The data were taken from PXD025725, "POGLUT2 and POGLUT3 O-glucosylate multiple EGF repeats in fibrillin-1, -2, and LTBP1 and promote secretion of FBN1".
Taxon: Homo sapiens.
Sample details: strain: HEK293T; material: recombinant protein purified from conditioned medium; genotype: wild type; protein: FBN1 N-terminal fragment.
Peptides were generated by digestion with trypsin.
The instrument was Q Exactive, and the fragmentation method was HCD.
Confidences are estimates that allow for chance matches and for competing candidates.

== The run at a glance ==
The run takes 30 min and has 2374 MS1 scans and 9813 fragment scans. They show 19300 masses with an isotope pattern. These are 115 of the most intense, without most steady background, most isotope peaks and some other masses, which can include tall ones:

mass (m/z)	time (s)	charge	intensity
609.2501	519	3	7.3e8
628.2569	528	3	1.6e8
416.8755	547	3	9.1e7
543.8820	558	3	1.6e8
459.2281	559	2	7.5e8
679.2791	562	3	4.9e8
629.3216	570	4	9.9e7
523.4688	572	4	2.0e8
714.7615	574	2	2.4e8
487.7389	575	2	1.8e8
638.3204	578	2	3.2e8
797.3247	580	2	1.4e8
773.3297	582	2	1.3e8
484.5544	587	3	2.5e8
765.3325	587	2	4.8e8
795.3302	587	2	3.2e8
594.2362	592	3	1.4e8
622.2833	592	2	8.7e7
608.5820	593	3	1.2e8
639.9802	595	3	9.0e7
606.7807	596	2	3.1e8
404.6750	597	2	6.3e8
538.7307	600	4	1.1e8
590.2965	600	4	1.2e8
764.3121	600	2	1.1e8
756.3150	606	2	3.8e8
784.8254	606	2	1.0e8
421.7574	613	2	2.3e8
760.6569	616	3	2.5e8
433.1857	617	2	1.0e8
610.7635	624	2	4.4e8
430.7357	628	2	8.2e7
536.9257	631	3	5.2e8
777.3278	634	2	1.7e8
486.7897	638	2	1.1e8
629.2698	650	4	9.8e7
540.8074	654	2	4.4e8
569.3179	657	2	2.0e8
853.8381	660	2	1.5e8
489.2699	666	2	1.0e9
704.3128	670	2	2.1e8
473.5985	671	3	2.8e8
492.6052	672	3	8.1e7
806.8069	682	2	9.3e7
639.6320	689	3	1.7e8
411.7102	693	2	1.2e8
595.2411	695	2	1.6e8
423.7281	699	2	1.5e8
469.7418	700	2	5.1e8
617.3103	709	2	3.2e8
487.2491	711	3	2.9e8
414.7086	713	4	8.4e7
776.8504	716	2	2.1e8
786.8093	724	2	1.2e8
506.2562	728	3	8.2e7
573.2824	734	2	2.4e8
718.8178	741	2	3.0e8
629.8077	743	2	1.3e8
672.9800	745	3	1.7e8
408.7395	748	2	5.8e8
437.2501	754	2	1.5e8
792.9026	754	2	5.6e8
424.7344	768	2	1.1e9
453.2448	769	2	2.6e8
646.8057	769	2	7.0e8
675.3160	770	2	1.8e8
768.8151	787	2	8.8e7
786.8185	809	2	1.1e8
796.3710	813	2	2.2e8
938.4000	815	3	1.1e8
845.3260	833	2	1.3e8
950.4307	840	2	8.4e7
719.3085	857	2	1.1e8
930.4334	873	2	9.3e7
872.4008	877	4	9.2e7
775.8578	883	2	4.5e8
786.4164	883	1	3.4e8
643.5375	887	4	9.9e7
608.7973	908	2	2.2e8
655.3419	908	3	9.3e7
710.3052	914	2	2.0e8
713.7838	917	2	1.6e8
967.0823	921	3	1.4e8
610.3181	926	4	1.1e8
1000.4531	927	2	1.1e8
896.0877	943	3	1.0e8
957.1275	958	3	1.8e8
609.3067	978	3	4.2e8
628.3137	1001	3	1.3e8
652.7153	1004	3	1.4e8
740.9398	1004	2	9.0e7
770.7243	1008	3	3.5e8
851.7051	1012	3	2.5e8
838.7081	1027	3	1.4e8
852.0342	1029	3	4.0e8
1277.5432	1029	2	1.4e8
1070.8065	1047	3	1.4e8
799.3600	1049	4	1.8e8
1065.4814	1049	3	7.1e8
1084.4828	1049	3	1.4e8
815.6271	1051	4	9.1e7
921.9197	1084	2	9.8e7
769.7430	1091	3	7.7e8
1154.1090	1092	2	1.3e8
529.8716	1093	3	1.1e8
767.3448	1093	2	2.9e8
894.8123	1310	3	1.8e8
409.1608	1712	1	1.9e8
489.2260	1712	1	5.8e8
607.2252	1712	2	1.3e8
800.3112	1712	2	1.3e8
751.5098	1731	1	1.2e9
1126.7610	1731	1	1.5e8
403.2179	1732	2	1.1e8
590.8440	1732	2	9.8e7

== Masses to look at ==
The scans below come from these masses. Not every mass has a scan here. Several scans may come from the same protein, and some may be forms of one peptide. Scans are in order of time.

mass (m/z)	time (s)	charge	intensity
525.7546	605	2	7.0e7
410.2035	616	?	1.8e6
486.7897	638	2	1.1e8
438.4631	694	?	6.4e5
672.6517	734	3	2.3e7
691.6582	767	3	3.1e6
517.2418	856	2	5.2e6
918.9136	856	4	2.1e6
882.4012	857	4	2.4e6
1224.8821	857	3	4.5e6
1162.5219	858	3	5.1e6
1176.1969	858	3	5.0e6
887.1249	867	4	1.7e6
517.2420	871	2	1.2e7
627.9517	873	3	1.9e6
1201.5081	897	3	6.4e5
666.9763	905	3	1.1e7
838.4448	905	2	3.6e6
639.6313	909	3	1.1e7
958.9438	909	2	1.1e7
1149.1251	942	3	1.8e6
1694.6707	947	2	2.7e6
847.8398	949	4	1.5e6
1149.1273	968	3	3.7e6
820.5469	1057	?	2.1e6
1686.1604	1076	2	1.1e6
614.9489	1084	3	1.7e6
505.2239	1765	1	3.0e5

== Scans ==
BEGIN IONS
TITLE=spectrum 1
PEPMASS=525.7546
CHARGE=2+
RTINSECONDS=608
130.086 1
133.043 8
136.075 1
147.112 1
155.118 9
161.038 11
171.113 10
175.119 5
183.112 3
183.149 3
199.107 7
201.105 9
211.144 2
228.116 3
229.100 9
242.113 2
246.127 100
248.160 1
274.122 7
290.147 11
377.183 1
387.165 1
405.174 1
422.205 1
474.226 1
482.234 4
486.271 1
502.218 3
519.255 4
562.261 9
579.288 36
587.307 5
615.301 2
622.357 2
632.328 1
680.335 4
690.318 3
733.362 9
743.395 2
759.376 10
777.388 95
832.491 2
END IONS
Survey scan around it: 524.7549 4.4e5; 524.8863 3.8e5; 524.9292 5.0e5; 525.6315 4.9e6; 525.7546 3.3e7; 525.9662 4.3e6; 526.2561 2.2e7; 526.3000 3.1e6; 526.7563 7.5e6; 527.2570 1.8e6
Best match: C[+57.0215]IPTPGSYR (0.99)
Source protein: Fibrillin-1 (FBN1, P35555)
Peak identities:
175.119,y1
482.234,y4
579.288,y5
290.147,y5 2+
680.335,y6
777.388,y7
274.122,b2
562.261,y5-NH3
759.376,y7-H2O
133.043,a1
246.127,a2
171.113,int(PT-CO)
183.149,int(IP-CO)
199.107,int(PT)
211.144,int(IP)
242.113,int(PGS)
405.174,int(PGSY)
136.075,imm Y
Probable second peptide in the scan: RGQC[+57.0215]IKPLFGAVTK/3 at m/z 525.63, with y1 147.112, y2 248.160, b4 502.218, b5 615.301, y6 622.357, b6 743.395, y8 832.491

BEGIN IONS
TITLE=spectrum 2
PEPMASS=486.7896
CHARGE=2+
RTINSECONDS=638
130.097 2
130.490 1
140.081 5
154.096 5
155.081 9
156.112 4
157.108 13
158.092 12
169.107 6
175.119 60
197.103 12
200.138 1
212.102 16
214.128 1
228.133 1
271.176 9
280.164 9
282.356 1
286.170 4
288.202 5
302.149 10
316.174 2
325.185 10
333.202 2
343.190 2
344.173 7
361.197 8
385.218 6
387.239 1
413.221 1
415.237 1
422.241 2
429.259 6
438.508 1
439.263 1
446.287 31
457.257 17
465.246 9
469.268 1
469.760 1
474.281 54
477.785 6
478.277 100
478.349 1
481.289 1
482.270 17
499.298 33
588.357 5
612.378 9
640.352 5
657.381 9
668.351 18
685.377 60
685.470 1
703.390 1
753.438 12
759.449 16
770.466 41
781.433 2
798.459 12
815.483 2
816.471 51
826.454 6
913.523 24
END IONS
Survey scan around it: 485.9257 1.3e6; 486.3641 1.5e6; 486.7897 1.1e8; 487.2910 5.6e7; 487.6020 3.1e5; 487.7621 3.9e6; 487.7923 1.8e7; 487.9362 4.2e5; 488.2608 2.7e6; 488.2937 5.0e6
Best match: RGFIPNIR (0.99)
Source protein: Fibrillin-1 (FBN1, P35555) (or a close relative)
Peak identities:
175.119,y1
288.202,y2
499.298,y4
612.378,y5
759.449,y6
816.471,y7
214.128,b2
361.197,b3
474.281,b4
286.170,b5 2+
685.377,b6
343.190,b6 2+
798.459,b7
157.108,y1-H2O
158.092,y1-NH3
271.176,y2-NH3
385.218,y3-NH3
481.289,y4-H2O
482.270,y4-NH3
197.103,b2-NH3
344.173,b3-NH3
457.257,b4-NH3
668.351,b6-NH3
781.433,b7-NH3
333.202,a3
446.287,a4
657.381,a6
770.466,a7
477.785,parent-H2O 2+
478.277,parent-NH3 2+
200.138,int(NI-CO)
212.102,int(PN)
228.133,int(NI)
325.185,int(IPN)

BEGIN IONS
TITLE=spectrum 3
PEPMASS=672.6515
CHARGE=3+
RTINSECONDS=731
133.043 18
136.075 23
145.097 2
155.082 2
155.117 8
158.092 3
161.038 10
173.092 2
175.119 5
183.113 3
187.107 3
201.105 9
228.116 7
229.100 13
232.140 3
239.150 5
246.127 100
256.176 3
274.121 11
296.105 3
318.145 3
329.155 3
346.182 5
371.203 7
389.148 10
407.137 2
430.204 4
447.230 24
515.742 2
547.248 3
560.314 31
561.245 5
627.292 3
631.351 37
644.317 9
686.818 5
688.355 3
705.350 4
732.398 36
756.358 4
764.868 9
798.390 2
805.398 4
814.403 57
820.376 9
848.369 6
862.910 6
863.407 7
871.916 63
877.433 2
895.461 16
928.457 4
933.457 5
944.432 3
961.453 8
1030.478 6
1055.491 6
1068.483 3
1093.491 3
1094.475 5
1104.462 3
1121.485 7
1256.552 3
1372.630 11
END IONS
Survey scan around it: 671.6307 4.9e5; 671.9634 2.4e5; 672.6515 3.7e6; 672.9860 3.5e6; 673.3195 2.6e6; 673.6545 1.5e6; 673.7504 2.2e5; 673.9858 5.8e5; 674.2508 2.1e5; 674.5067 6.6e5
Best match: C[+57.0215]IDVRPGYC[+57.0215]YTALTNGR (0.99)
Source protein: Fibrillin-1 (FBN1, P35555)
Peak identities:
175.119,y1
232.140,y2
346.182,y3
447.230,y4
560.314,y5
631.351,y6
732.398,y7
895.461,y8
1055.491,y9
1372.630,y12
686.818,y12 2+
764.868,y13 2+
814.403,y14 2+
871.916,y15 2+
928.457,y16 2+
274.121,b2
389.148,b3
644.317,b5
798.390,b7
961.453,b8
1121.485,b9
561.245,b9 2+
158.092,y1-NH3
329.155,y3-NH3
430.204,y4-NH3
756.358,y13-NH3 2+
805.398,y14-H2O 2+
862.910,y15-H2O 2+
863.407,y15-NH3 2+
627.292,b5-NH3
944.432,b8-NH3
1104.462,b9-NH3
133.043,a1
246.127,a2
933.457,a8
1093.491,a9
145.097,int(TA-CO)
155.082,int(PG)
173.092,int(TA)
256.176,int(VR)
318.145,int(PGY)
371.203,int(DVR)
136.075,imm Y

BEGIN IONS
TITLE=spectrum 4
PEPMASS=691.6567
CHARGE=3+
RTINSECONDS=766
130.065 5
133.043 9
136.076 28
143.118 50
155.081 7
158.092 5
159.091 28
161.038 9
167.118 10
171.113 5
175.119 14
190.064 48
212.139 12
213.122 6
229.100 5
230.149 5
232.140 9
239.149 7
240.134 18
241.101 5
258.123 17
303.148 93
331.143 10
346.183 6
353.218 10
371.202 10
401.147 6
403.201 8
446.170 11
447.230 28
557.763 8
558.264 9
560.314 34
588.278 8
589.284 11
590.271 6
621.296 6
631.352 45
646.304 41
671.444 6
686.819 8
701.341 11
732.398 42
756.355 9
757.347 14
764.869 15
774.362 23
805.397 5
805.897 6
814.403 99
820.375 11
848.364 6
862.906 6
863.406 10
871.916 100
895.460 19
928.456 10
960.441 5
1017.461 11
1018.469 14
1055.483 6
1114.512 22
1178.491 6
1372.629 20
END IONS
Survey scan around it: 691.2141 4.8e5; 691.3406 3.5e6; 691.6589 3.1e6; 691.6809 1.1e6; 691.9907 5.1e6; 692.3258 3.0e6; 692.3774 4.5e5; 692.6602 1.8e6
Relative to scan 3, the neutral mass is about 57.02 Da heavier. The peaks in common include that scan's y8, y9, y12, y12 2+, y13 2+, y14 2+, y15 2+ and y16 2+. Moved by the same mass: that scan's b2 to 331.143, b3 to 446.170, b5 to 701.341, b8 to 1018.469.
Best match: [+57.0215]-C[+57.0215]IDVRPGYC[+57.0215]YTALTNGR (0.75) / another sequence or form (0.25)
Source protein: Fibrillin-1 (FBN1, P35555), if the peptide is right
Peak identities:
175.119,y1
232.140,y2
346.183,y3
447.230,y4
560.314,y5
631.352,y6
732.398,y7
895.460,y8
1055.483,y9
1372.629,y12
686.819,y12 2+
764.869,y13 2+
814.403,y14 2+
871.916,y15 2+
928.456,y16 2+
331.143,b2
446.170,b3
701.341,b5
1018.469,b8
158.092,y1-NH3
756.355,y13-NH3 2+
805.397,y14-H2O 2+
805.897,y14-NH3 2+
862.906,y15-H2O 2+
863.406,y15-NH3 2+
190.064,a1
303.148,a2
155.081,int(PG)
371.202,int(DVR)
133.043,imm C(cam)
136.076,imm Y

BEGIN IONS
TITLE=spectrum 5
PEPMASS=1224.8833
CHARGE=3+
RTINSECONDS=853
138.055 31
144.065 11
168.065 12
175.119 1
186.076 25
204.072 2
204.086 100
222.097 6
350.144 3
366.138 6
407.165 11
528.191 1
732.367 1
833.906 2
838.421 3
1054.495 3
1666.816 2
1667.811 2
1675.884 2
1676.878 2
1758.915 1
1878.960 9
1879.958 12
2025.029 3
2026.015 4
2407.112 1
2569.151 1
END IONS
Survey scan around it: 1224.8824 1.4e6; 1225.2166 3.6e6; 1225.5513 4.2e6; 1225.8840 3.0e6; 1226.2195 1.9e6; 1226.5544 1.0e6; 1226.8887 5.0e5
Best match: VLPVNVTDYC[+57.0215]QLVR carrying about 1997 Da of N-glycan of unsettled composition (0.90)
Source protein: Fibrillin-1 (FBN1, P35555)
Peak identities:
175.119,y1
838.421,y6
1054.495,y8
732.367,y12 2+
138.055,oxonium HexNAc fragment
144.065,oxonium HexNAc fragment
168.065,oxonium HexNAc-2H2O
186.076,oxonium HexNAc-H2O
204.086,oxonium HexNAc
366.138,oxonium HexHexNAc
528.191,oxonium Hex2HexNAc
1675.884,Y0
1878.960,Y1
2025.029,Y1+Fuc
1676.878,Y0 iso1
1879.958,Y1 iso1

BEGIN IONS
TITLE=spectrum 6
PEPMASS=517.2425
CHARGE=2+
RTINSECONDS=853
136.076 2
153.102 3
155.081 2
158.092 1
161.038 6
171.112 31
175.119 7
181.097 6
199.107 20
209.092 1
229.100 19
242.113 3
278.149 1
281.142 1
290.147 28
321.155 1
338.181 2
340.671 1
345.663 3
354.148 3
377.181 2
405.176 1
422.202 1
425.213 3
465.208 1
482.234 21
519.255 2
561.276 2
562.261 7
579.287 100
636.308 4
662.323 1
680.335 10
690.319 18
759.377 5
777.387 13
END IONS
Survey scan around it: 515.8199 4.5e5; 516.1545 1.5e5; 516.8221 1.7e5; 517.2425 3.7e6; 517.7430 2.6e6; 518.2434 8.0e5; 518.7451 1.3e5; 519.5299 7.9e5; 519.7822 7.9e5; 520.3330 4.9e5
Relative to scan 1, this peptide measures about 17.02 Da lighter. The peaks in common include scan 1's y1, y4, y5, y5 2+, y6 and y7.
Best match: C[+39.9949]IPTPGSYR (0.75) / another sequence or form (0.25)
Source protein: Fibrillin-1 (FBN1, P35555), if the peptide is right
Peak identities:
175.119,y1
338.181,y2
425.213,y3
482.234,y4
579.287,y5
290.147,y5 2+
680.335,y6
340.671,y6 2+
777.387,y7
354.148,b3
158.092,y1-NH3
321.155,y2-NH3
465.208,y4-NH3
561.276,y5-H2O
562.261,y5-NH3
281.142,y5-H2O 2+
662.323,y6-H2O
759.377,y7-H2O
229.100,a2
155.081,int(PG)
171.112,int(PT-CO)
181.097,int(PT-H2O)
199.107,int(PT)
242.113,int(PGS)
405.176,int(PGSY)
136.076,imm Y

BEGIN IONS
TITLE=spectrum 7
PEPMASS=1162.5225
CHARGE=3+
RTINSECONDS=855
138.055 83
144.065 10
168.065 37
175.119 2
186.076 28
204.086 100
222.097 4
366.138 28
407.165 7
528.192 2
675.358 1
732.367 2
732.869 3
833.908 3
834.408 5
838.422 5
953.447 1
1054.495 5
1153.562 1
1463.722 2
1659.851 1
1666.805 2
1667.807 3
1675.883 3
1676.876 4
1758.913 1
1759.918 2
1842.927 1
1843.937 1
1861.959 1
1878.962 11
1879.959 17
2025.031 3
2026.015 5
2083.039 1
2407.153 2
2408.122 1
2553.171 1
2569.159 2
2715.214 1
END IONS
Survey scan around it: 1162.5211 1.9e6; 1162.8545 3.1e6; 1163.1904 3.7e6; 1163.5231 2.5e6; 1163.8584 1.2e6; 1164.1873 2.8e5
Best match: VLPVN[+1809.6661]VTDYC[+57.0215]QLVR (0.90)
Source protein: Fibrillin-1 (FBN1, P35555)
Peak identities:
175.119,y1
675.358,y5
838.422,y6
953.447,y7
1054.495,y8
1153.562,y9
1463.722,y12
732.367,y12 2+
138.055,oxonium HexNAc fragment
144.065,oxonium HexNAc fragment
168.065,oxonium HexNAc-2H2O
186.076,oxonium HexNAc-H2O
204.086,oxonium HexNAc
366.138,oxonium HexHexNAc
528.192,oxonium Hex2HexNAc
1675.883,Y0
1878.962,Y1
732.869,y12 2+ iso1
1676.876,Y0 iso1
1879.959,Y1 iso1

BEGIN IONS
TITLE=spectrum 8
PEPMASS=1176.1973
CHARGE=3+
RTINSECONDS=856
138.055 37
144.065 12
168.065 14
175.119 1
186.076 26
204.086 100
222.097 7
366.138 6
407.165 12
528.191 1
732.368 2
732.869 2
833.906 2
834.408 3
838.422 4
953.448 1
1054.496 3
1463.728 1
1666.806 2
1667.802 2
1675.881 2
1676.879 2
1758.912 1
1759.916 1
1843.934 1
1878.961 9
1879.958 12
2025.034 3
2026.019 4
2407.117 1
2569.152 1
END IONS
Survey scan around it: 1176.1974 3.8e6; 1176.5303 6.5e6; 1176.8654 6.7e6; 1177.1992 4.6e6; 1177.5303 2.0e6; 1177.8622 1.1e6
Best match: VLPVN[+1850.6926]VTDYC[+57.0215]QLVR (0.90)
Source protein: Fibrillin-1 (FBN1, P35555)
Peak identities:
175.119,y1
838.422,y6
953.448,y7
1054.496,y8
1463.728,y12
732.368,y12 2+
138.055,oxonium HexNAc fragment
144.065,oxonium HexNAc fragment
168.065,oxonium HexNAc-2H2O
186.076,oxonium HexNAc-H2O
204.086,oxonium HexNAc
366.138,oxonium HexHexNAc
528.191,oxonium Hex2HexNAc
1675.881,Y0
1878.961,Y1
732.869,y12 2+ iso1
1676.879,Y0 iso1
1879.958,Y1 iso1

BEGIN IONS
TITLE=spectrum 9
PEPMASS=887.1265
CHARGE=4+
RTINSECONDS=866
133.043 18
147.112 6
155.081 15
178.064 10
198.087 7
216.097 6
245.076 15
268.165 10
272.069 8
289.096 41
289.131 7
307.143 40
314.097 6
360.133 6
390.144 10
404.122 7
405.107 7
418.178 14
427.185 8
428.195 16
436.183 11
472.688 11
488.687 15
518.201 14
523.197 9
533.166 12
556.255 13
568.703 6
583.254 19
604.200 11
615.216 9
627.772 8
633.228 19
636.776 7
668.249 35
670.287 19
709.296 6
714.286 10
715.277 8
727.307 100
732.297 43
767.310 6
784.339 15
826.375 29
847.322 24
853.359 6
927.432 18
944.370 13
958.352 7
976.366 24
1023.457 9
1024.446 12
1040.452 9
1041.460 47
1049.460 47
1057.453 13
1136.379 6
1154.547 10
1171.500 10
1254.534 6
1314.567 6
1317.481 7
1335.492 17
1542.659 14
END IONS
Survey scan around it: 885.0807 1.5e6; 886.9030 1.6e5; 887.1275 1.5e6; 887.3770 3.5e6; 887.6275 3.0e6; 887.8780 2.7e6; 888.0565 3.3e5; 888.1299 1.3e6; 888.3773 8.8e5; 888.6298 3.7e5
Best match: TGAC[+57.0215]QDVDEC[+57.0215]QAIPGLC[+57.0215]QGGNC[+57.0215]INTVGSFEC[+57.0215]K (0.99)
Source protein: Fibrillin-1 (FBN1, P35555)
Peak identities:
147.112,y1
307.143,y2
436.183,y3
583.254,y4
670.287,y5
727.307,y6
826.375,y7
1041.460,y9
1154.547,y10
1314.567,y11
1542.659,y14
1049.460,y19 2+
390.144,b4
518.201,b5
633.228,b6
732.297,b7
847.322,b8
976.366,b9
1335.492,b12
289.131,y2-H2O
418.178,y3-H2O
709.296,y6-H2O
1023.457,y9-H2O
1024.446,y9-NH3
1040.452,y19-H2O 2+
615.216,b6-H2O
714.286,b7-H2O
715.277,b7-NH3
958.352,b9-H2O
1317.481,b12-H2O
155.081,int(PG)
198.087,int(NT-H2O)
216.097,int(NT)
245.076,int(DE)
268.165,int(IPG)
289.096,int(C[+57.0215]Q)
360.133,int(AC[+57.0215]Q)
404.122,int(C[+57.0215]QD)
405.107,int(DEC[+57.0215])
428.195,int(PGLC[+57.0215])
533.166,int(DEC[+57.0215]Q)
556.255,int(PGLC[+57.0215]Q)
133.043,imm C(cam)

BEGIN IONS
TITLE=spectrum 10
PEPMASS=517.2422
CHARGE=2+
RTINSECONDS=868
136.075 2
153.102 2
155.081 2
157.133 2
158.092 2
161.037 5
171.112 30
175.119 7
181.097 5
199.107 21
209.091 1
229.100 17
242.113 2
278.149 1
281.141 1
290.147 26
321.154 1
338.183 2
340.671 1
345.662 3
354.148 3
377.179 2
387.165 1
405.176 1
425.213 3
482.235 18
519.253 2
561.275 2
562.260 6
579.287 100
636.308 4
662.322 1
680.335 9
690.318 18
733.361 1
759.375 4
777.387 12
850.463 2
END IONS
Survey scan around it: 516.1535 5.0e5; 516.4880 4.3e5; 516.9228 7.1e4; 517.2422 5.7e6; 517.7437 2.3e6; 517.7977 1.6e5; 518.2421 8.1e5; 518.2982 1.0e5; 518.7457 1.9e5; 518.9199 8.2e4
Compared with scan 1, this peptide measures about 17.02 Da lighter. Shared peaks include that scan's y1, y4, y5, y5 2+, y6 and y7.
Best match: C[+39.9949]IPTPGSYR (0.75) / another sequence or form (0.25)
Source protein: Fibrillin-1 (FBN1, P35555), if the peptide is right
Peak identities:
175.119,y1
338.183,y2
425.213,y3
482.235,y4
579.287,y5
290.147,y5 2+
680.335,y6
340.671,y6 2+
777.387,y7
354.148,b3
158.092,y1-NH3
321.154,y2-NH3
561.275,y5-H2O
562.260,y5-NH3
281.141,y5-H2O 2+
662.322,y6-H2O
759.375,y7-H2O
229.100,a2
155.081,int(PG)
171.112,int(PT-CO)
181.097,int(PT-H2O)
199.107,int(PT)
242.113,int(PGS)
405.176,int(PGSY)
136.075,imm Y

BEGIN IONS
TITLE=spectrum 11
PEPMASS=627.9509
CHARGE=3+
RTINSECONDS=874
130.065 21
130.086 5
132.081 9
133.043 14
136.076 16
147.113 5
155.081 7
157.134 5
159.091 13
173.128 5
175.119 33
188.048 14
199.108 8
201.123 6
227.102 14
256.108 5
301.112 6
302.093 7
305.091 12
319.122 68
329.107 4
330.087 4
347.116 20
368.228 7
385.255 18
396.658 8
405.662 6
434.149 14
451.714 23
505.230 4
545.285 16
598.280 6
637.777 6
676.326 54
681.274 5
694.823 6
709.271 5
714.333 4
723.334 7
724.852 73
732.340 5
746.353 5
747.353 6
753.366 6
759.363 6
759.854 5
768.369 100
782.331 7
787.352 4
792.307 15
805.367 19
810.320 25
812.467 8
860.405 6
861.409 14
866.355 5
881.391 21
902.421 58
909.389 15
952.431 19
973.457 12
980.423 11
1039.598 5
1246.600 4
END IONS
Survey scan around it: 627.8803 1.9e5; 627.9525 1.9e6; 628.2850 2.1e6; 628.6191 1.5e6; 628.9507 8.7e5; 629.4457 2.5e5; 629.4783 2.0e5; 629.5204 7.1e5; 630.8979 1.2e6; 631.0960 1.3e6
Best match: not identified

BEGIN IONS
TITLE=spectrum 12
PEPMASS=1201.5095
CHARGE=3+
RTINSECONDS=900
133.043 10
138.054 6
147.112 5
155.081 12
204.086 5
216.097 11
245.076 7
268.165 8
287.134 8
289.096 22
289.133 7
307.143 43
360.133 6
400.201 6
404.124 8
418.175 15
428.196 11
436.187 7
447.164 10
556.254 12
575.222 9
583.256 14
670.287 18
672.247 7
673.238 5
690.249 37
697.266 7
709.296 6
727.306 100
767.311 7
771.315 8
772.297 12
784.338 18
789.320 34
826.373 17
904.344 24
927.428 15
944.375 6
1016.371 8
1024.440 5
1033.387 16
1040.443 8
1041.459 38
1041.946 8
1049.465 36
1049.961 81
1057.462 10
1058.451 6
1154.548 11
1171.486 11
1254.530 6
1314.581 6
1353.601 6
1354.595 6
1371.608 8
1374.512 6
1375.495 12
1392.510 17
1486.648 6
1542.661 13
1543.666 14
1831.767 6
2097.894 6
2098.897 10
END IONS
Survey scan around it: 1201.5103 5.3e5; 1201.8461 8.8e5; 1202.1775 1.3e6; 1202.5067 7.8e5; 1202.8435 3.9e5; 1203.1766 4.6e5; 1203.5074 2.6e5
Against scan 9, the neutral mass is about 57.03 Da heavier. Recurring here: scan 9's y5, y6, y7, y9, y10, y11, y14 and y19 2+. Moved by the same mass: scan 9's b4 to 447.164, b5 to 575.222, b6 to 690.249, b7 to 789.320, b8 to 904.344.
Best match: [+57.0215]-TGAC[+57.0215]QDVDEC[+57.0215]QAIPGLC[+57.0215]QGGNC[+57.0215]INTVGSFEC[+57.0215]K (0.70) / another sequence or form (0.30)
Source protein: Fibrillin-1 (FBN1, P35555), if the peptide is right
Peak identities:
147.112,y1
307.143,y2
436.187,y3
583.256,y4
670.287,y5
727.306,y6
826.373,y7
927.428,y8
1041.459,y9
1154.548,y10
1314.581,y11
1542.661,y14
2097.894,y19
1049.465,y19 2+
216.097,b2
287.134,b3
447.164,b4
575.222,b5
690.249,b6
789.320,b7
904.344,b8
1033.387,b9
1392.510,b12
289.133,y2-H2O
418.175,y3-H2O
709.296,y6-H2O
1024.440,y9-NH3
772.297,b7-NH3
1374.512,b12-H2O
1375.495,b12-NH3
155.081,int(PG)
245.076,int(DE)
268.165,int(IPG)
289.096,int(C[+57.0215]Q)
360.133,int(AC[+57.0215]Q)
404.124,int(C[+57.0215]QD)
428.196,int(PGLC[+57.0215])
556.254,int(PGLC[+57.0215]Q)
133.043,imm C(cam)
1049.961,y19 2+ iso1
1543.666,y14 iso1
2098.897,y19 iso1

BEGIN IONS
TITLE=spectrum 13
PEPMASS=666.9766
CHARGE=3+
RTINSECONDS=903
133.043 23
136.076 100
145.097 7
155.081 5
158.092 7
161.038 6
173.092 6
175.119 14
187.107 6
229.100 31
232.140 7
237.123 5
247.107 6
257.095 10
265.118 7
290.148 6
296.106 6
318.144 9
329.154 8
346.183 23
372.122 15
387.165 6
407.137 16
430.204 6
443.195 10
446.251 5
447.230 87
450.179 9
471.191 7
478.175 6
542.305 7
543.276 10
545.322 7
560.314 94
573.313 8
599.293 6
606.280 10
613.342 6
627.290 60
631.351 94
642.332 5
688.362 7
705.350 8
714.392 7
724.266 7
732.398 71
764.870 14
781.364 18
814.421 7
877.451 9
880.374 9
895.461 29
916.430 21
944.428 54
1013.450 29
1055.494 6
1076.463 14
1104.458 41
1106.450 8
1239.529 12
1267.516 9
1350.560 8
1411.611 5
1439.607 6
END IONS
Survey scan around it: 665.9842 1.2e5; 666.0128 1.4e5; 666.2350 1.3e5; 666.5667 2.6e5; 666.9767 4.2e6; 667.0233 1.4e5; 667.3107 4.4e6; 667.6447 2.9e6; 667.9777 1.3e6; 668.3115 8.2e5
Compared with scan 3, the neutral mass is about 17.02 Da lighter. Recurring here: scan 3's y3, y4, y5, y6, y7, y8, y9 and y13 2+. Shifted by that mass: that scan's b2 to 257.095, b3 to 372.122, b5 to 627.290, b7 to 781.364, b8 to 944.428.
Best match: C[+39.9949]IDVRPGYC[+57.0215]YTALTNGR (0.75) / another sequence or form (0.25)
Source protein: Fibrillin-1 (FBN1, P35555), if the peptide is right
Peak identities:
175.119,y1
232.140,y2
346.183,y3
447.230,y4
560.314,y5
631.351,y6
732.398,y7
895.461,y8
1055.494,y9
764.870,y13 2+
257.095,b2
372.122,b3
471.191,b4
627.290,b5
781.364,b7
944.428,b8
1104.458,b9
1267.516,b10
1439.607,b12
158.092,y1-NH3
329.154,y3-NH3
430.204,y4-NH3
542.305,y5-H2O
613.342,y6-H2O
714.392,y7-H2O
877.451,y8-H2O
1350.560,b11-H2O
229.100,a2
443.195,a4
599.293,a5
916.430,a8
1076.463,a9
1239.529,a10
1411.611,a12
145.097,int(TA-CO)
155.081,int(PG)
173.092,int(TA)
237.123,int(YT-CO)
247.107,int(YT-H2O)
265.118,int(YT)
318.144,int(PGY)
478.175,int(PGYC[+57.0215])
133.043,imm C(cam)
136.076,imm Y

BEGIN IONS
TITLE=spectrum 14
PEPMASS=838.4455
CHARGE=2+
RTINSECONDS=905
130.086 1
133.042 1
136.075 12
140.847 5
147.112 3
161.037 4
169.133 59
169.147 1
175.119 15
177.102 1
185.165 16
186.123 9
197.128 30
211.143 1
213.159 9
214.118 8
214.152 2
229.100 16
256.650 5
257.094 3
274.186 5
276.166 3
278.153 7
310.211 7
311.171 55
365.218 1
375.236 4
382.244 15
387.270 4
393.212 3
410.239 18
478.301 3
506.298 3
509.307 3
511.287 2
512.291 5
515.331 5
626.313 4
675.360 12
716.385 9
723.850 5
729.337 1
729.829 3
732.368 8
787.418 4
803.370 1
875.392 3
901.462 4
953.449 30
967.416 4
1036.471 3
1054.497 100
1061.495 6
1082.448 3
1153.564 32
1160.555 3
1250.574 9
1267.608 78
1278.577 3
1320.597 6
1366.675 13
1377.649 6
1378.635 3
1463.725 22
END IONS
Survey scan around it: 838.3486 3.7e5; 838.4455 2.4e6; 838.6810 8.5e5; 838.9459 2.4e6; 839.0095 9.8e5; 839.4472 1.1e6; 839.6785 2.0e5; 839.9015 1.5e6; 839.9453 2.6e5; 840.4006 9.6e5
Best match: VLPVNVTDYC[+57.0215]QLVR (0.99)
Source protein: Fibrillin-1 (FBN1, P35555)
Peak identities:
175.119,y1
274.186,y2
387.270,y3
515.331,y4
675.360,y5
953.449,y7
1054.497,y8
1153.564,y9
1267.608,y10
1366.675,y11
1463.725,y12
732.368,y12 2+
213.159,b2
310.211,b3
1250.574,y10-NH3
723.850,y12-NH3 2+
506.298,b5-NH3
185.165,a2
169.133,int(PV-CO)
186.123,int(VN-CO)
197.128,int(PV)
211.143,int(LP)
214.118,int(VN)
311.171,int(PVN)
410.239,int(PVNV)
511.287,int(PVNVT)
626.313,int(PVNVTD)
133.042,imm C(cam)
136.075,imm Y

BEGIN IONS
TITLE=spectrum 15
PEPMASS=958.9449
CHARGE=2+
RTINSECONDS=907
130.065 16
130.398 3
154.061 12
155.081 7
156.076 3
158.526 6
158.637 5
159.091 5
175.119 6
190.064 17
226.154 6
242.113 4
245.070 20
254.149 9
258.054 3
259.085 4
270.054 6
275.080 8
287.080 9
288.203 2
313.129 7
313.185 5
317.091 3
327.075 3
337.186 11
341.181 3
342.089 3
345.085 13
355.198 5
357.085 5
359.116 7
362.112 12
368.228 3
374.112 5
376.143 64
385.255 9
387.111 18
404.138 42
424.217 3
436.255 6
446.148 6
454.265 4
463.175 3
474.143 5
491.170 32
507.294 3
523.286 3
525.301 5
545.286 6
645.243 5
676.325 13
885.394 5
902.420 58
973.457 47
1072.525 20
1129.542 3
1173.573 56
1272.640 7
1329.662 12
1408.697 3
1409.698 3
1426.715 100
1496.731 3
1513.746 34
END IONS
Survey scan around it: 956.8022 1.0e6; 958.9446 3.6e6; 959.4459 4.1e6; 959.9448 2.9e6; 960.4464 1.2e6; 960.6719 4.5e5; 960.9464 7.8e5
Best match: [+57.0215]-C[+57.0215]WSPGVTVAPEMC[+57.0215]PIR (0.70) / another sequence or form (0.30)
Source protein: Fibrillin-1 (FBN1, P35555), if the peptide is right
Peak identities:
175.119,y1
288.203,y2
385.255,y3
545.286,y4
676.325,y5
902.420,y7
973.457,y8
1072.525,y9
1173.573,y10
1272.640,y11
1329.662,y12
1426.715,y13
1513.746,y14
404.138,b2
491.170,b3
645.243,b5
368.228,y3-NH3
885.394,y7-NH3
1408.697,y13-H2O
1409.698,y13-NH3
1496.731,y14-NH3
190.064,a1
376.143,a2
463.175,a3
155.081,int(PG)
242.113,int(SPG)
254.149,int(PGV)
341.181,int(SPGV)
355.198,int(PGVT)
454.265,int(PGVTV)
525.301,int(PGVTVA)
159.091,imm W

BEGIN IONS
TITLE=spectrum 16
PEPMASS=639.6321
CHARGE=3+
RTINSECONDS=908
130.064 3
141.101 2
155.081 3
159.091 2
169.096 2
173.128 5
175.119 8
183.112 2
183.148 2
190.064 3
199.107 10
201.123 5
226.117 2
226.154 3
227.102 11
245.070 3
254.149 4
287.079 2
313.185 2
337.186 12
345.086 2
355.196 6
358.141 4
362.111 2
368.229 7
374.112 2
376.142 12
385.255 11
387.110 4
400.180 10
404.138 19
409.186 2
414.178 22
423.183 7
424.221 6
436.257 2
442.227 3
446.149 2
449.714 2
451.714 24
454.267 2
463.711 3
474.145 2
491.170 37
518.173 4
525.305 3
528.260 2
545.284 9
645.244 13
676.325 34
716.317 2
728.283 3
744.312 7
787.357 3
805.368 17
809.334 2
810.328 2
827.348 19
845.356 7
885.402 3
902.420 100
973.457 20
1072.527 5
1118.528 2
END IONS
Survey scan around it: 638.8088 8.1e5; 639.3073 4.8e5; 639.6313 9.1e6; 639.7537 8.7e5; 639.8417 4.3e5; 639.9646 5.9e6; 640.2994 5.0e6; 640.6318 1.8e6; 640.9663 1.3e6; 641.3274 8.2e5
Best match: [+57.0215]-C[+57.0215]WSPGVTVAPEMC[+57.0215]PIR (0.75) / another sequence or form (0.25)
Source protein: Fibrillin-1 (FBN1, P35555), if the peptide is right
Peak identities:
175.119,y1
385.255,y3
545.284,y4
676.325,y5
805.368,y6
902.420,y7
451.714,y7 2+
973.457,y8
1072.527,y9
404.138,b2
491.170,b3
645.244,b5
744.312,b6
845.356,b7
368.229,y3-NH3
528.260,y4-NH3
787.357,y6-H2O
885.402,y7-NH3
827.348,b7-H2O
190.064,a1
376.142,a2
716.317,a6
141.101,int(AP-CO)
155.081,int(PG)
169.096,int(AP)
173.128,int(VT-CO)
183.112,int(VT-H2O)
199.107,int(PE-CO)
201.123,int(VT)
227.102,int(PE)
254.149,int(PGV)
355.196,int(PGVT)
358.141,int(PEM)
454.267,int(PGVTV)
518.173,int(PEMC[+57.0215])
525.305,int(PGVTVA)
159.091,imm W

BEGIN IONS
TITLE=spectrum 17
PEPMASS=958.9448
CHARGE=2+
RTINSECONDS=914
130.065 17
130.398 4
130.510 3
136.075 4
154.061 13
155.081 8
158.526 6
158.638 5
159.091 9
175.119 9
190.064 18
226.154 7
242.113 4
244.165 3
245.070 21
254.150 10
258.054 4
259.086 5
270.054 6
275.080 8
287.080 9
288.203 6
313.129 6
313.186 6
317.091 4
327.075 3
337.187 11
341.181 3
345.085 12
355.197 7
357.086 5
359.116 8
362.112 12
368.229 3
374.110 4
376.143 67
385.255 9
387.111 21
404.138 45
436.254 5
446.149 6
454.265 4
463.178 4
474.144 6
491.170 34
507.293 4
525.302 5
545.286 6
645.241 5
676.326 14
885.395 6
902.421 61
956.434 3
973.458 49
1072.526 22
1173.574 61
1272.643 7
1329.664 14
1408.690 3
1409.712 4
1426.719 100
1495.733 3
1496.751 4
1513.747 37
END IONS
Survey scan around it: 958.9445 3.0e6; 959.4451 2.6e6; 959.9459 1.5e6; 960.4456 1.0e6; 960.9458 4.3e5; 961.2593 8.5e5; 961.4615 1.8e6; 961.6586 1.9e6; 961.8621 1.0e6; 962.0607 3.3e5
Best match: [+57.0215]-C[+57.0215]WSPGVTVAPEMC[+57.0215]PIR (0.70) / another sequence or form (0.30)
Source protein: Fibrillin-1 (FBN1, P35555), if the peptide is right
Peak identities:
175.119,y1
288.203,y2
385.255,y3
545.286,y4
676.326,y5
902.421,y7
973.458,y8
1072.526,y9
1173.574,y10
1272.643,y11
1329.664,y12
1426.719,y13
1513.747,y14
404.138,b2
491.170,b3
645.241,b5
368.229,y3-NH3
885.395,y7-NH3
956.434,y8-NH3
1495.733,y14-H2O
190.064,a1
376.143,a2
463.178,a3
155.081,int(PG)
242.113,int(SPG)
254.150,int(PGV)
341.181,int(SPGV)
355.197,int(PGVT)
454.265,int(PGVTV)
525.302,int(PGVTVA)
159.091,imm W

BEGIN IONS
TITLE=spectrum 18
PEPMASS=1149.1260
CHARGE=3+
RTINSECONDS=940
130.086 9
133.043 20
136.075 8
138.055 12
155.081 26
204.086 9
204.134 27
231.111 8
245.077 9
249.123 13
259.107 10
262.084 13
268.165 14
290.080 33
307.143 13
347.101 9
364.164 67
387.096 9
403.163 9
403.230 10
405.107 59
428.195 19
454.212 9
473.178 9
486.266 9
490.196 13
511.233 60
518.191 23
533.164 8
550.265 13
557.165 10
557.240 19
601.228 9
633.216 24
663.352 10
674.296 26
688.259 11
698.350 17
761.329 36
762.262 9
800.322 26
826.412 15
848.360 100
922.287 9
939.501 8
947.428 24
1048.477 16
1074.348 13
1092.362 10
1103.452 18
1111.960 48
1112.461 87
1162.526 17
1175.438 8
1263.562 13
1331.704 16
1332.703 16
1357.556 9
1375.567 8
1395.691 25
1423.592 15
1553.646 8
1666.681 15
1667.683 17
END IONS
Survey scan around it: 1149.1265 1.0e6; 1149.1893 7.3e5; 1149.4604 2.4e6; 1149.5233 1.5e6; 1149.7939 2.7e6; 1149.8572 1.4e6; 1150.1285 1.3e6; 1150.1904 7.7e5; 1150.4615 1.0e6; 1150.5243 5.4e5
Best match: unassigned

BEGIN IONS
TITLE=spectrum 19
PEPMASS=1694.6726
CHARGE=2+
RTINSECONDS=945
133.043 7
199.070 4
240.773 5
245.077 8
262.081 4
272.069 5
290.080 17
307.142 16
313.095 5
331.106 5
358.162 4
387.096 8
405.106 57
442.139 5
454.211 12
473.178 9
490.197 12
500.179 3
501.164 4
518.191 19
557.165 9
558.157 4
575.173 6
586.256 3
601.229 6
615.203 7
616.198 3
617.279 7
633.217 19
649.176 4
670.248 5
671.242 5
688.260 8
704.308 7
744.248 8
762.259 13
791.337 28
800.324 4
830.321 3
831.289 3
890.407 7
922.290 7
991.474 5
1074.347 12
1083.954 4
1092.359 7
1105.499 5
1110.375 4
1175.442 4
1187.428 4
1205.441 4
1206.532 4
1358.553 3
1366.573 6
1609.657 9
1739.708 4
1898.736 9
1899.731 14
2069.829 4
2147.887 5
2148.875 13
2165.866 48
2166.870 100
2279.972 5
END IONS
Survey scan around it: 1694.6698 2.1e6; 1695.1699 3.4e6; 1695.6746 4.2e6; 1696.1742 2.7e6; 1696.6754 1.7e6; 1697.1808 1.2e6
Best match: C[+57.0215]EDIDEC[+57.0215]STIPGIC[+57.0215]EGGEC[+57.0215]TNTVSSYFC[+57.0215]K (0.99)
Source protein: Fibrillin-1 (FBN1, P35555)
Peak identities:
307.142,y2
454.211,y3
617.279,y4
704.308,y5
791.337,y6
890.407,y7
1105.499,y9
1366.573,y11
1609.657,y14
1898.736,y16
290.080,b2
405.106,b3
518.191,b4
633.217,b5
762.259,b6
922.290,b7
1110.375,b9
2147.887,y19-H2O
2148.875,y19-NH3
272.069,b2-H2O
387.096,b3-H2O
500.179,b4-H2O
615.203,b5-H2O
744.248,b6-H2O
1092.359,b9-H2O
1205.441,b10-H2O
133.043,a1
490.197,a4
245.077,int(ED)
358.162,int(EDI)
1899.731,y16 iso1

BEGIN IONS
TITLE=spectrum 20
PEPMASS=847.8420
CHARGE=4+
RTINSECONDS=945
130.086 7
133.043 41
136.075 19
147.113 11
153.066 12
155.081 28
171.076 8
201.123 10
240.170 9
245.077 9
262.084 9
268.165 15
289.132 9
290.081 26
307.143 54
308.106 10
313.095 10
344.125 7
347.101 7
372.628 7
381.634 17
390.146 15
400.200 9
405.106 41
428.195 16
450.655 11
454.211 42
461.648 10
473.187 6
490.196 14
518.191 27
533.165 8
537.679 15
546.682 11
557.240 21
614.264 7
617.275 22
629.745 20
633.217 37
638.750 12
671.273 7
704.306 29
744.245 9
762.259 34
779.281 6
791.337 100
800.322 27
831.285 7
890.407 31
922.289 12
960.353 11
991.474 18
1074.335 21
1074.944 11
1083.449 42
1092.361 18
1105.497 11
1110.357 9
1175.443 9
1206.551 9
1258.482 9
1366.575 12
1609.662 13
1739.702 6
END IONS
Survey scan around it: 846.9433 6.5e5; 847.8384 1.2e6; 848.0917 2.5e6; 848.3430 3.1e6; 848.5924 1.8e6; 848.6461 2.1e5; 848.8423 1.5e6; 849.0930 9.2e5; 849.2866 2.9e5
The same neutral mass as scan 19, in a different charge state and at about the same time. Shared peaks include scan 19's y3, y4, y5, y6, y7, y9, y11 and y14.
Best match: C[+57.0215]EDIDEC[+57.0215]STIPGIC[+57.0215]EGGEC[+57.0215]TNTVSSYFC[+57.0215]K (0.99)
Source protein: Fibrillin-1 (FBN1, P35555)
Peak identities:
147.113,y1
307.143,y2
454.211,y3
617.275,y4
704.306,y5
791.337,y6
890.407,y7
1105.497,y9
1206.551,y10
1366.575,y11
1609.662,y14
1083.449,y19 2+
290.081,b2
405.106,b3
518.191,b4
633.217,b5
762.259,b6
922.289,b7
130.086,y1-NH3
289.132,y2-H2O
1074.944,y19-NH3 2+
744.245,b6-H2O
1092.361,b9-H2O
133.043,a1
262.084,a2
490.196,a4
155.081,int(PG)
201.123,int(TV)
245.077,int(ED)
268.165,int(IPG)
308.106,int(FC[+57.0215])
347.101,int(C[+57.0215]EG)
428.195,int(PGIC[+57.0215])
473.187,int(EDID)
557.240,int(PGIC[+57.0215]E)
614.264,int(PGIC[+57.0215]EG)
136.075,imm Y

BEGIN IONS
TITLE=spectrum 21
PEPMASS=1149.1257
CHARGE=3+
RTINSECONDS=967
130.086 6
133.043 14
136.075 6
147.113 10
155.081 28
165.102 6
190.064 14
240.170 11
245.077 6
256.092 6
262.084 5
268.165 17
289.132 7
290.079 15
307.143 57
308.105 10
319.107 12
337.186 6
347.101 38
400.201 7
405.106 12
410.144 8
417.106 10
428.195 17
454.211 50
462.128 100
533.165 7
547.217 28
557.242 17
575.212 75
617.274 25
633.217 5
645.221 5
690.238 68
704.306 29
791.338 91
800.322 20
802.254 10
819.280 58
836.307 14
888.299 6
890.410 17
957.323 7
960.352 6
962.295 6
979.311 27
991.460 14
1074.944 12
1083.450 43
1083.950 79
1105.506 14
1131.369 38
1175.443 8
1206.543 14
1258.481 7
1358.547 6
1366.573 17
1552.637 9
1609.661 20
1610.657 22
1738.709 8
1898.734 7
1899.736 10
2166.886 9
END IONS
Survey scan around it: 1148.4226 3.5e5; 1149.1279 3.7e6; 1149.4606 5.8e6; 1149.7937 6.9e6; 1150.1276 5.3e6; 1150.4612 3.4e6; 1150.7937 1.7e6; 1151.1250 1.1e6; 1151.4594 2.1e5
Against scan 20, this peptide measures about 57.02 Da heavier. Shared peaks include scan 20's y5, y6, y7, y9, y10, y11, y14 and y19 2+. Moved by the same mass: scan 20's b2 to 347.101, b3 to 462.128, b4 to 575.212, b5 to 690.238, b6 to 819.280.
Best match: [+57.0215]-C[+57.0215]EDIDEC[+57.0215]STIPGIC[+57.0215]EGGEC[+57.0215]TNTVSSYFC[+57.0215]K (0.75) / another sequence or form (0.25)
Source protein: Fibrillin-1 (FBN1, P35555), if the peptide is right
Peak identities:
147.113,y1
307.143,y2
454.211,y3
617.274,y4
704.306,y5
791.338,y6
890.410,y7
991.460,y8
1105.506,y9
1206.543,y10
1366.573,y11
1552.637,y13
1609.661,y14
1738.709,y15
1898.734,y16
1083.450,y19 2+
347.101,b2
462.128,b3
575.212,b4
690.238,b5
819.280,b6
979.311,b7
130.086,y1-NH3
289.132,y2-H2O
1074.944,y19-NH3 2+
190.064,a1
319.107,a2
547.217,a4
155.081,int(PG)
245.077,int(ED)
262.084,int(C[+57.0215]T)
268.165,int(IPG)
290.079,int(EC[+57.0215])
308.105,int(FC[+57.0215])
405.106,int(DEC[+57.0215])
428.195,int(PGIC[+57.0215])
557.242,int(PGIC[+57.0215]E)
133.043,imm C(cam)
136.075,imm Y
1083.950,y19 2+ iso1
1610.657,y14 iso1
1899.736,y16 iso1

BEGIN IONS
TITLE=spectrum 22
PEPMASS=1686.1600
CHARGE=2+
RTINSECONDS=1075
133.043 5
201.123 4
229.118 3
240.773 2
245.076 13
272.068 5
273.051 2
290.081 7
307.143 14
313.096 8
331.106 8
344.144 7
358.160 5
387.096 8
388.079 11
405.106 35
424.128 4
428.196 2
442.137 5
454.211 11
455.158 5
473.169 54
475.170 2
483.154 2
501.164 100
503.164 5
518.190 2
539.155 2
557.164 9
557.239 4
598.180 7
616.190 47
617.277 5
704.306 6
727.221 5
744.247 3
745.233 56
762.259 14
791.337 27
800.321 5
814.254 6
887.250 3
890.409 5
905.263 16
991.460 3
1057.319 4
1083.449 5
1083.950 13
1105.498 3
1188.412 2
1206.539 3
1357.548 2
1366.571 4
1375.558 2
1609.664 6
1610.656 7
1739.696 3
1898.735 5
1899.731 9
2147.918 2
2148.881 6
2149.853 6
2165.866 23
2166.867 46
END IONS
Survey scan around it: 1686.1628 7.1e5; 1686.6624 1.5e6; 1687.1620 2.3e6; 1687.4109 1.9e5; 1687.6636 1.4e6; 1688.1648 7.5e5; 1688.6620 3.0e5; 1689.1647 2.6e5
Relative to scan 19, this peptide measures about 17.03 Da lighter. Recurring here: scan 19's y4, y5, y6, y7, y9, y11, y14 and y16. Shifted by that mass: scan 19's b2 to 273.051, b3 to 388.079, b4 to 501.164, b5 to 616.190, b6 to 745.233.
Best match: C[+39.9949]EDIDEC[+57.0215]STIPGIC[+57.0215]EGGEC[+57.0215]TNTVSSYFC[+57.0215]K (0.75) / another sequence or form (0.25)
Source protein: Fibrillin-1 (FBN1, P35555), if the peptide is right
Peak identities:
307.143,y2
454.211,y3
617.277,y4
704.306,y5
791.337,y6
890.409,y7
991.460,y8
1105.498,y9
1206.539,y10
1366.571,y11
1609.664,y14
1898.735,y16
2165.866,y19
1083.449,y19 2+
273.051,b2
388.079,b3
501.164,b4
616.190,b5
745.233,b6
905.263,b7
2148.881,y19-NH3
483.154,b4-H2O
598.180,b5-H2O
727.221,b6-H2O
887.250,b7-H2O
1188.412,b10-H2O
473.169,a4
201.123,int(TV)
229.118,int(DI)
245.076,int(ED)
272.068,int(EC[+57.0215]-H2O)
290.081,int(EC[+57.0215])
344.144,int(DID)
358.160,int(EDI)
387.096,int(DEC[+57.0215]-H2O)
405.106,int(DEC[+57.0215])
428.196,int(PGIC[+57.0215])
518.190,int(IDEC[+57.0215])
557.239,int(PGIC[+57.0215]E)
133.043,imm C(cam)
1083.950,y19 2+ iso1
1610.656,y14 iso1
1899.731,y16 iso1
2166.867,y19 iso1

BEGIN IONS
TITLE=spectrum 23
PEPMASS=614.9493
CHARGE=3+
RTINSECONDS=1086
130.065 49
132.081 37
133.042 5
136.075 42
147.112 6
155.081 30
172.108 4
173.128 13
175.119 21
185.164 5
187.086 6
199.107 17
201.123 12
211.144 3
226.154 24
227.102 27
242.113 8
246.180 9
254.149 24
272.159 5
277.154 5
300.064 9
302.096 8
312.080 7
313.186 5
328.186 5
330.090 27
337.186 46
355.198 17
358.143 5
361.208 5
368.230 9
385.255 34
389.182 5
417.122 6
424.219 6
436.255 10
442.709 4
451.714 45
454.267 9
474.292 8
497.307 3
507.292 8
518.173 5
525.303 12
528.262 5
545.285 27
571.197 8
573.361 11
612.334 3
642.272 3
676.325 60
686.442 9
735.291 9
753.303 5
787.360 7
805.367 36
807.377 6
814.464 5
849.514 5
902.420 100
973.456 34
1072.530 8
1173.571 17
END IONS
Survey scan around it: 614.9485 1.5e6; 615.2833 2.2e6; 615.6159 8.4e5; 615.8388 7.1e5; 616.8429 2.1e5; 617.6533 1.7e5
Best match: C[+39.9949]WSPGVTVAPEMC[+57.0215]PIR (0.75) / another sequence or form (0.25)
Source protein: Fibrillin-1 (FBN1, P35555), if the peptide is right
Peak identities:
175.119,y1
385.255,y3
545.285,y4
676.325,y5
805.367,y6
902.420,y7
451.714,y7 2+
973.456,y8
1072.530,y9
1173.571,y10
330.090,b2
417.122,b3
571.197,b5
368.230,y3-NH3
528.262,y4-NH3
787.360,y6-H2O
442.709,y7-H2O 2+
312.080,b2-H2O
753.303,b7-H2O
302.096,a2
155.081,int(PG)
173.128,int(VT-CO)
199.107,int(PE-CO)
201.123,int(VT)
211.144,int(PI)
227.102,int(PE)
242.113,int(SPG)
254.149,int(PGV)
272.159,int(TVA)
355.198,int(PGVT)
358.143,int(PEM)
454.267,int(PGVTV)
518.173,int(PEMC[+57.0215])
525.303,int(PGVTVA)
133.042,imm C(cam)

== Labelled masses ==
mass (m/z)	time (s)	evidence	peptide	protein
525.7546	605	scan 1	C[+57.0215]IPTPGSYR	FBN1
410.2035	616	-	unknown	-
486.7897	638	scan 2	RGFIPNIR	FBN1 (or a close relative)
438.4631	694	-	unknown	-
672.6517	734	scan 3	C[+57.0215]IDVRPGYC[+57.0215]YTALTNGR	FBN1
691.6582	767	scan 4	[+57.0215]-C[+57.0215]IDVRPGYC[+57.0215]YTALTNGR (uncertain)	FBN1, if the peptide is right
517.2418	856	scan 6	C[+39.9949]IPTPGSYR (uncertain)	FBN1, if the peptide is right
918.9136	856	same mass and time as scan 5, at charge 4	VLPVNVTDYC[+57.0215]QLVR plus an N-glycan near 1997 Da; its composition is open	FBN1
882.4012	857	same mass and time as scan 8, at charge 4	VLPVN[+1850.6926]VTDYC[+57.0215]QLVR	FBN1
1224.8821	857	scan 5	VLPVNVTDYC[+57.0215]QLVR plus an N-glycan near 1997 Da; its composition is open	FBN1
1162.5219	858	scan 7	VLPVN[+1809.6661]VTDYC[+57.0215]QLVR	FBN1
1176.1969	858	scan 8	VLPVN[+1850.6926]VTDYC[+57.0215]QLVR	FBN1
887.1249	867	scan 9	TGAC[+57.0215]QDVDEC[+57.0215]QAIPGLC[+57.0215]QGGNC[+57.0215]INTVGSFEC[+57.0215]K	FBN1
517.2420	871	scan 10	C[+39.9949]IPTPGSYR (uncertain)	FBN1, if the peptide is right
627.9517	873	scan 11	unknown	-
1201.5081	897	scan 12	[+57.0215]-TGAC[+57.0215]QDVDEC[+57.0215]QAIPGLC[+57.0215]QGGNC[+57.0215]INTVGSFEC[+57.0215]K (uncertain)	FBN1, if the peptide is right
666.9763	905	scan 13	C[+39.9949]IDVRPGYC[+57.0215]YTALTNGR (uncertain)	FBN1, if the peptide is right
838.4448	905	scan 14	VLPVNVTDYC[+57.0215]QLVR	FBN1
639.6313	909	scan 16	[+57.0215]-C[+57.0215]WSPGVTVAPEMC[+57.0215]PIR (uncertain)	FBN1, if the peptide is right
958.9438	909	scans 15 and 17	[+57.0215]-C[+57.0215]WSPGVTVAPEMC[+57.0215]PIR (uncertain)	FBN1, if the peptide is right
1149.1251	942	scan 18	unknown	-
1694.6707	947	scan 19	C[+57.0215]EDIDEC[+57.0215]STIPGIC[+57.0215]EGGEC[+57.0215]TNTVSSYFC[+57.0215]K	FBN1
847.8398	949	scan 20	C[+57.0215]EDIDEC[+57.0215]STIPGIC[+57.0215]EGGEC[+57.0215]TNTVSSYFC[+57.0215]K	FBN1
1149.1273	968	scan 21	[+57.0215]-C[+57.0215]EDIDEC[+57.0215]STIPGIC[+57.0215]EGGEC[+57.0215]TNTVSSYFC[+57.0215]K (uncertain)	FBN1, if the peptide is right
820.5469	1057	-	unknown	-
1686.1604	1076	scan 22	C[+39.9949]EDIDEC[+57.0215]STIPGIC[+57.0215]EGGEC[+57.0215]TNTVSSYFC[+57.0215]K (uncertain)	FBN1, if the peptide is right
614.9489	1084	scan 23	C[+39.9949]WSPGVTVAPEMC[+57.0215]PIR (uncertain)	FBN1, if the peptide is right
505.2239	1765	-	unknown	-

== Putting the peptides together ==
- Scans 1, 2, 3, 5, 7, 8, 9, 14, 19 and 20: 6 peptides of Fibrillin-1 (FBN1, P35555). These scans cover residues 233-272, 286-314, 328-344, 444-457 and 465-473 of its 2871 residues. 1 of the peptides could also come from a close relative. Scans 4, 6, 10, 12, 13, 15, 16, 17, 21, 22 and 23 may belong here too.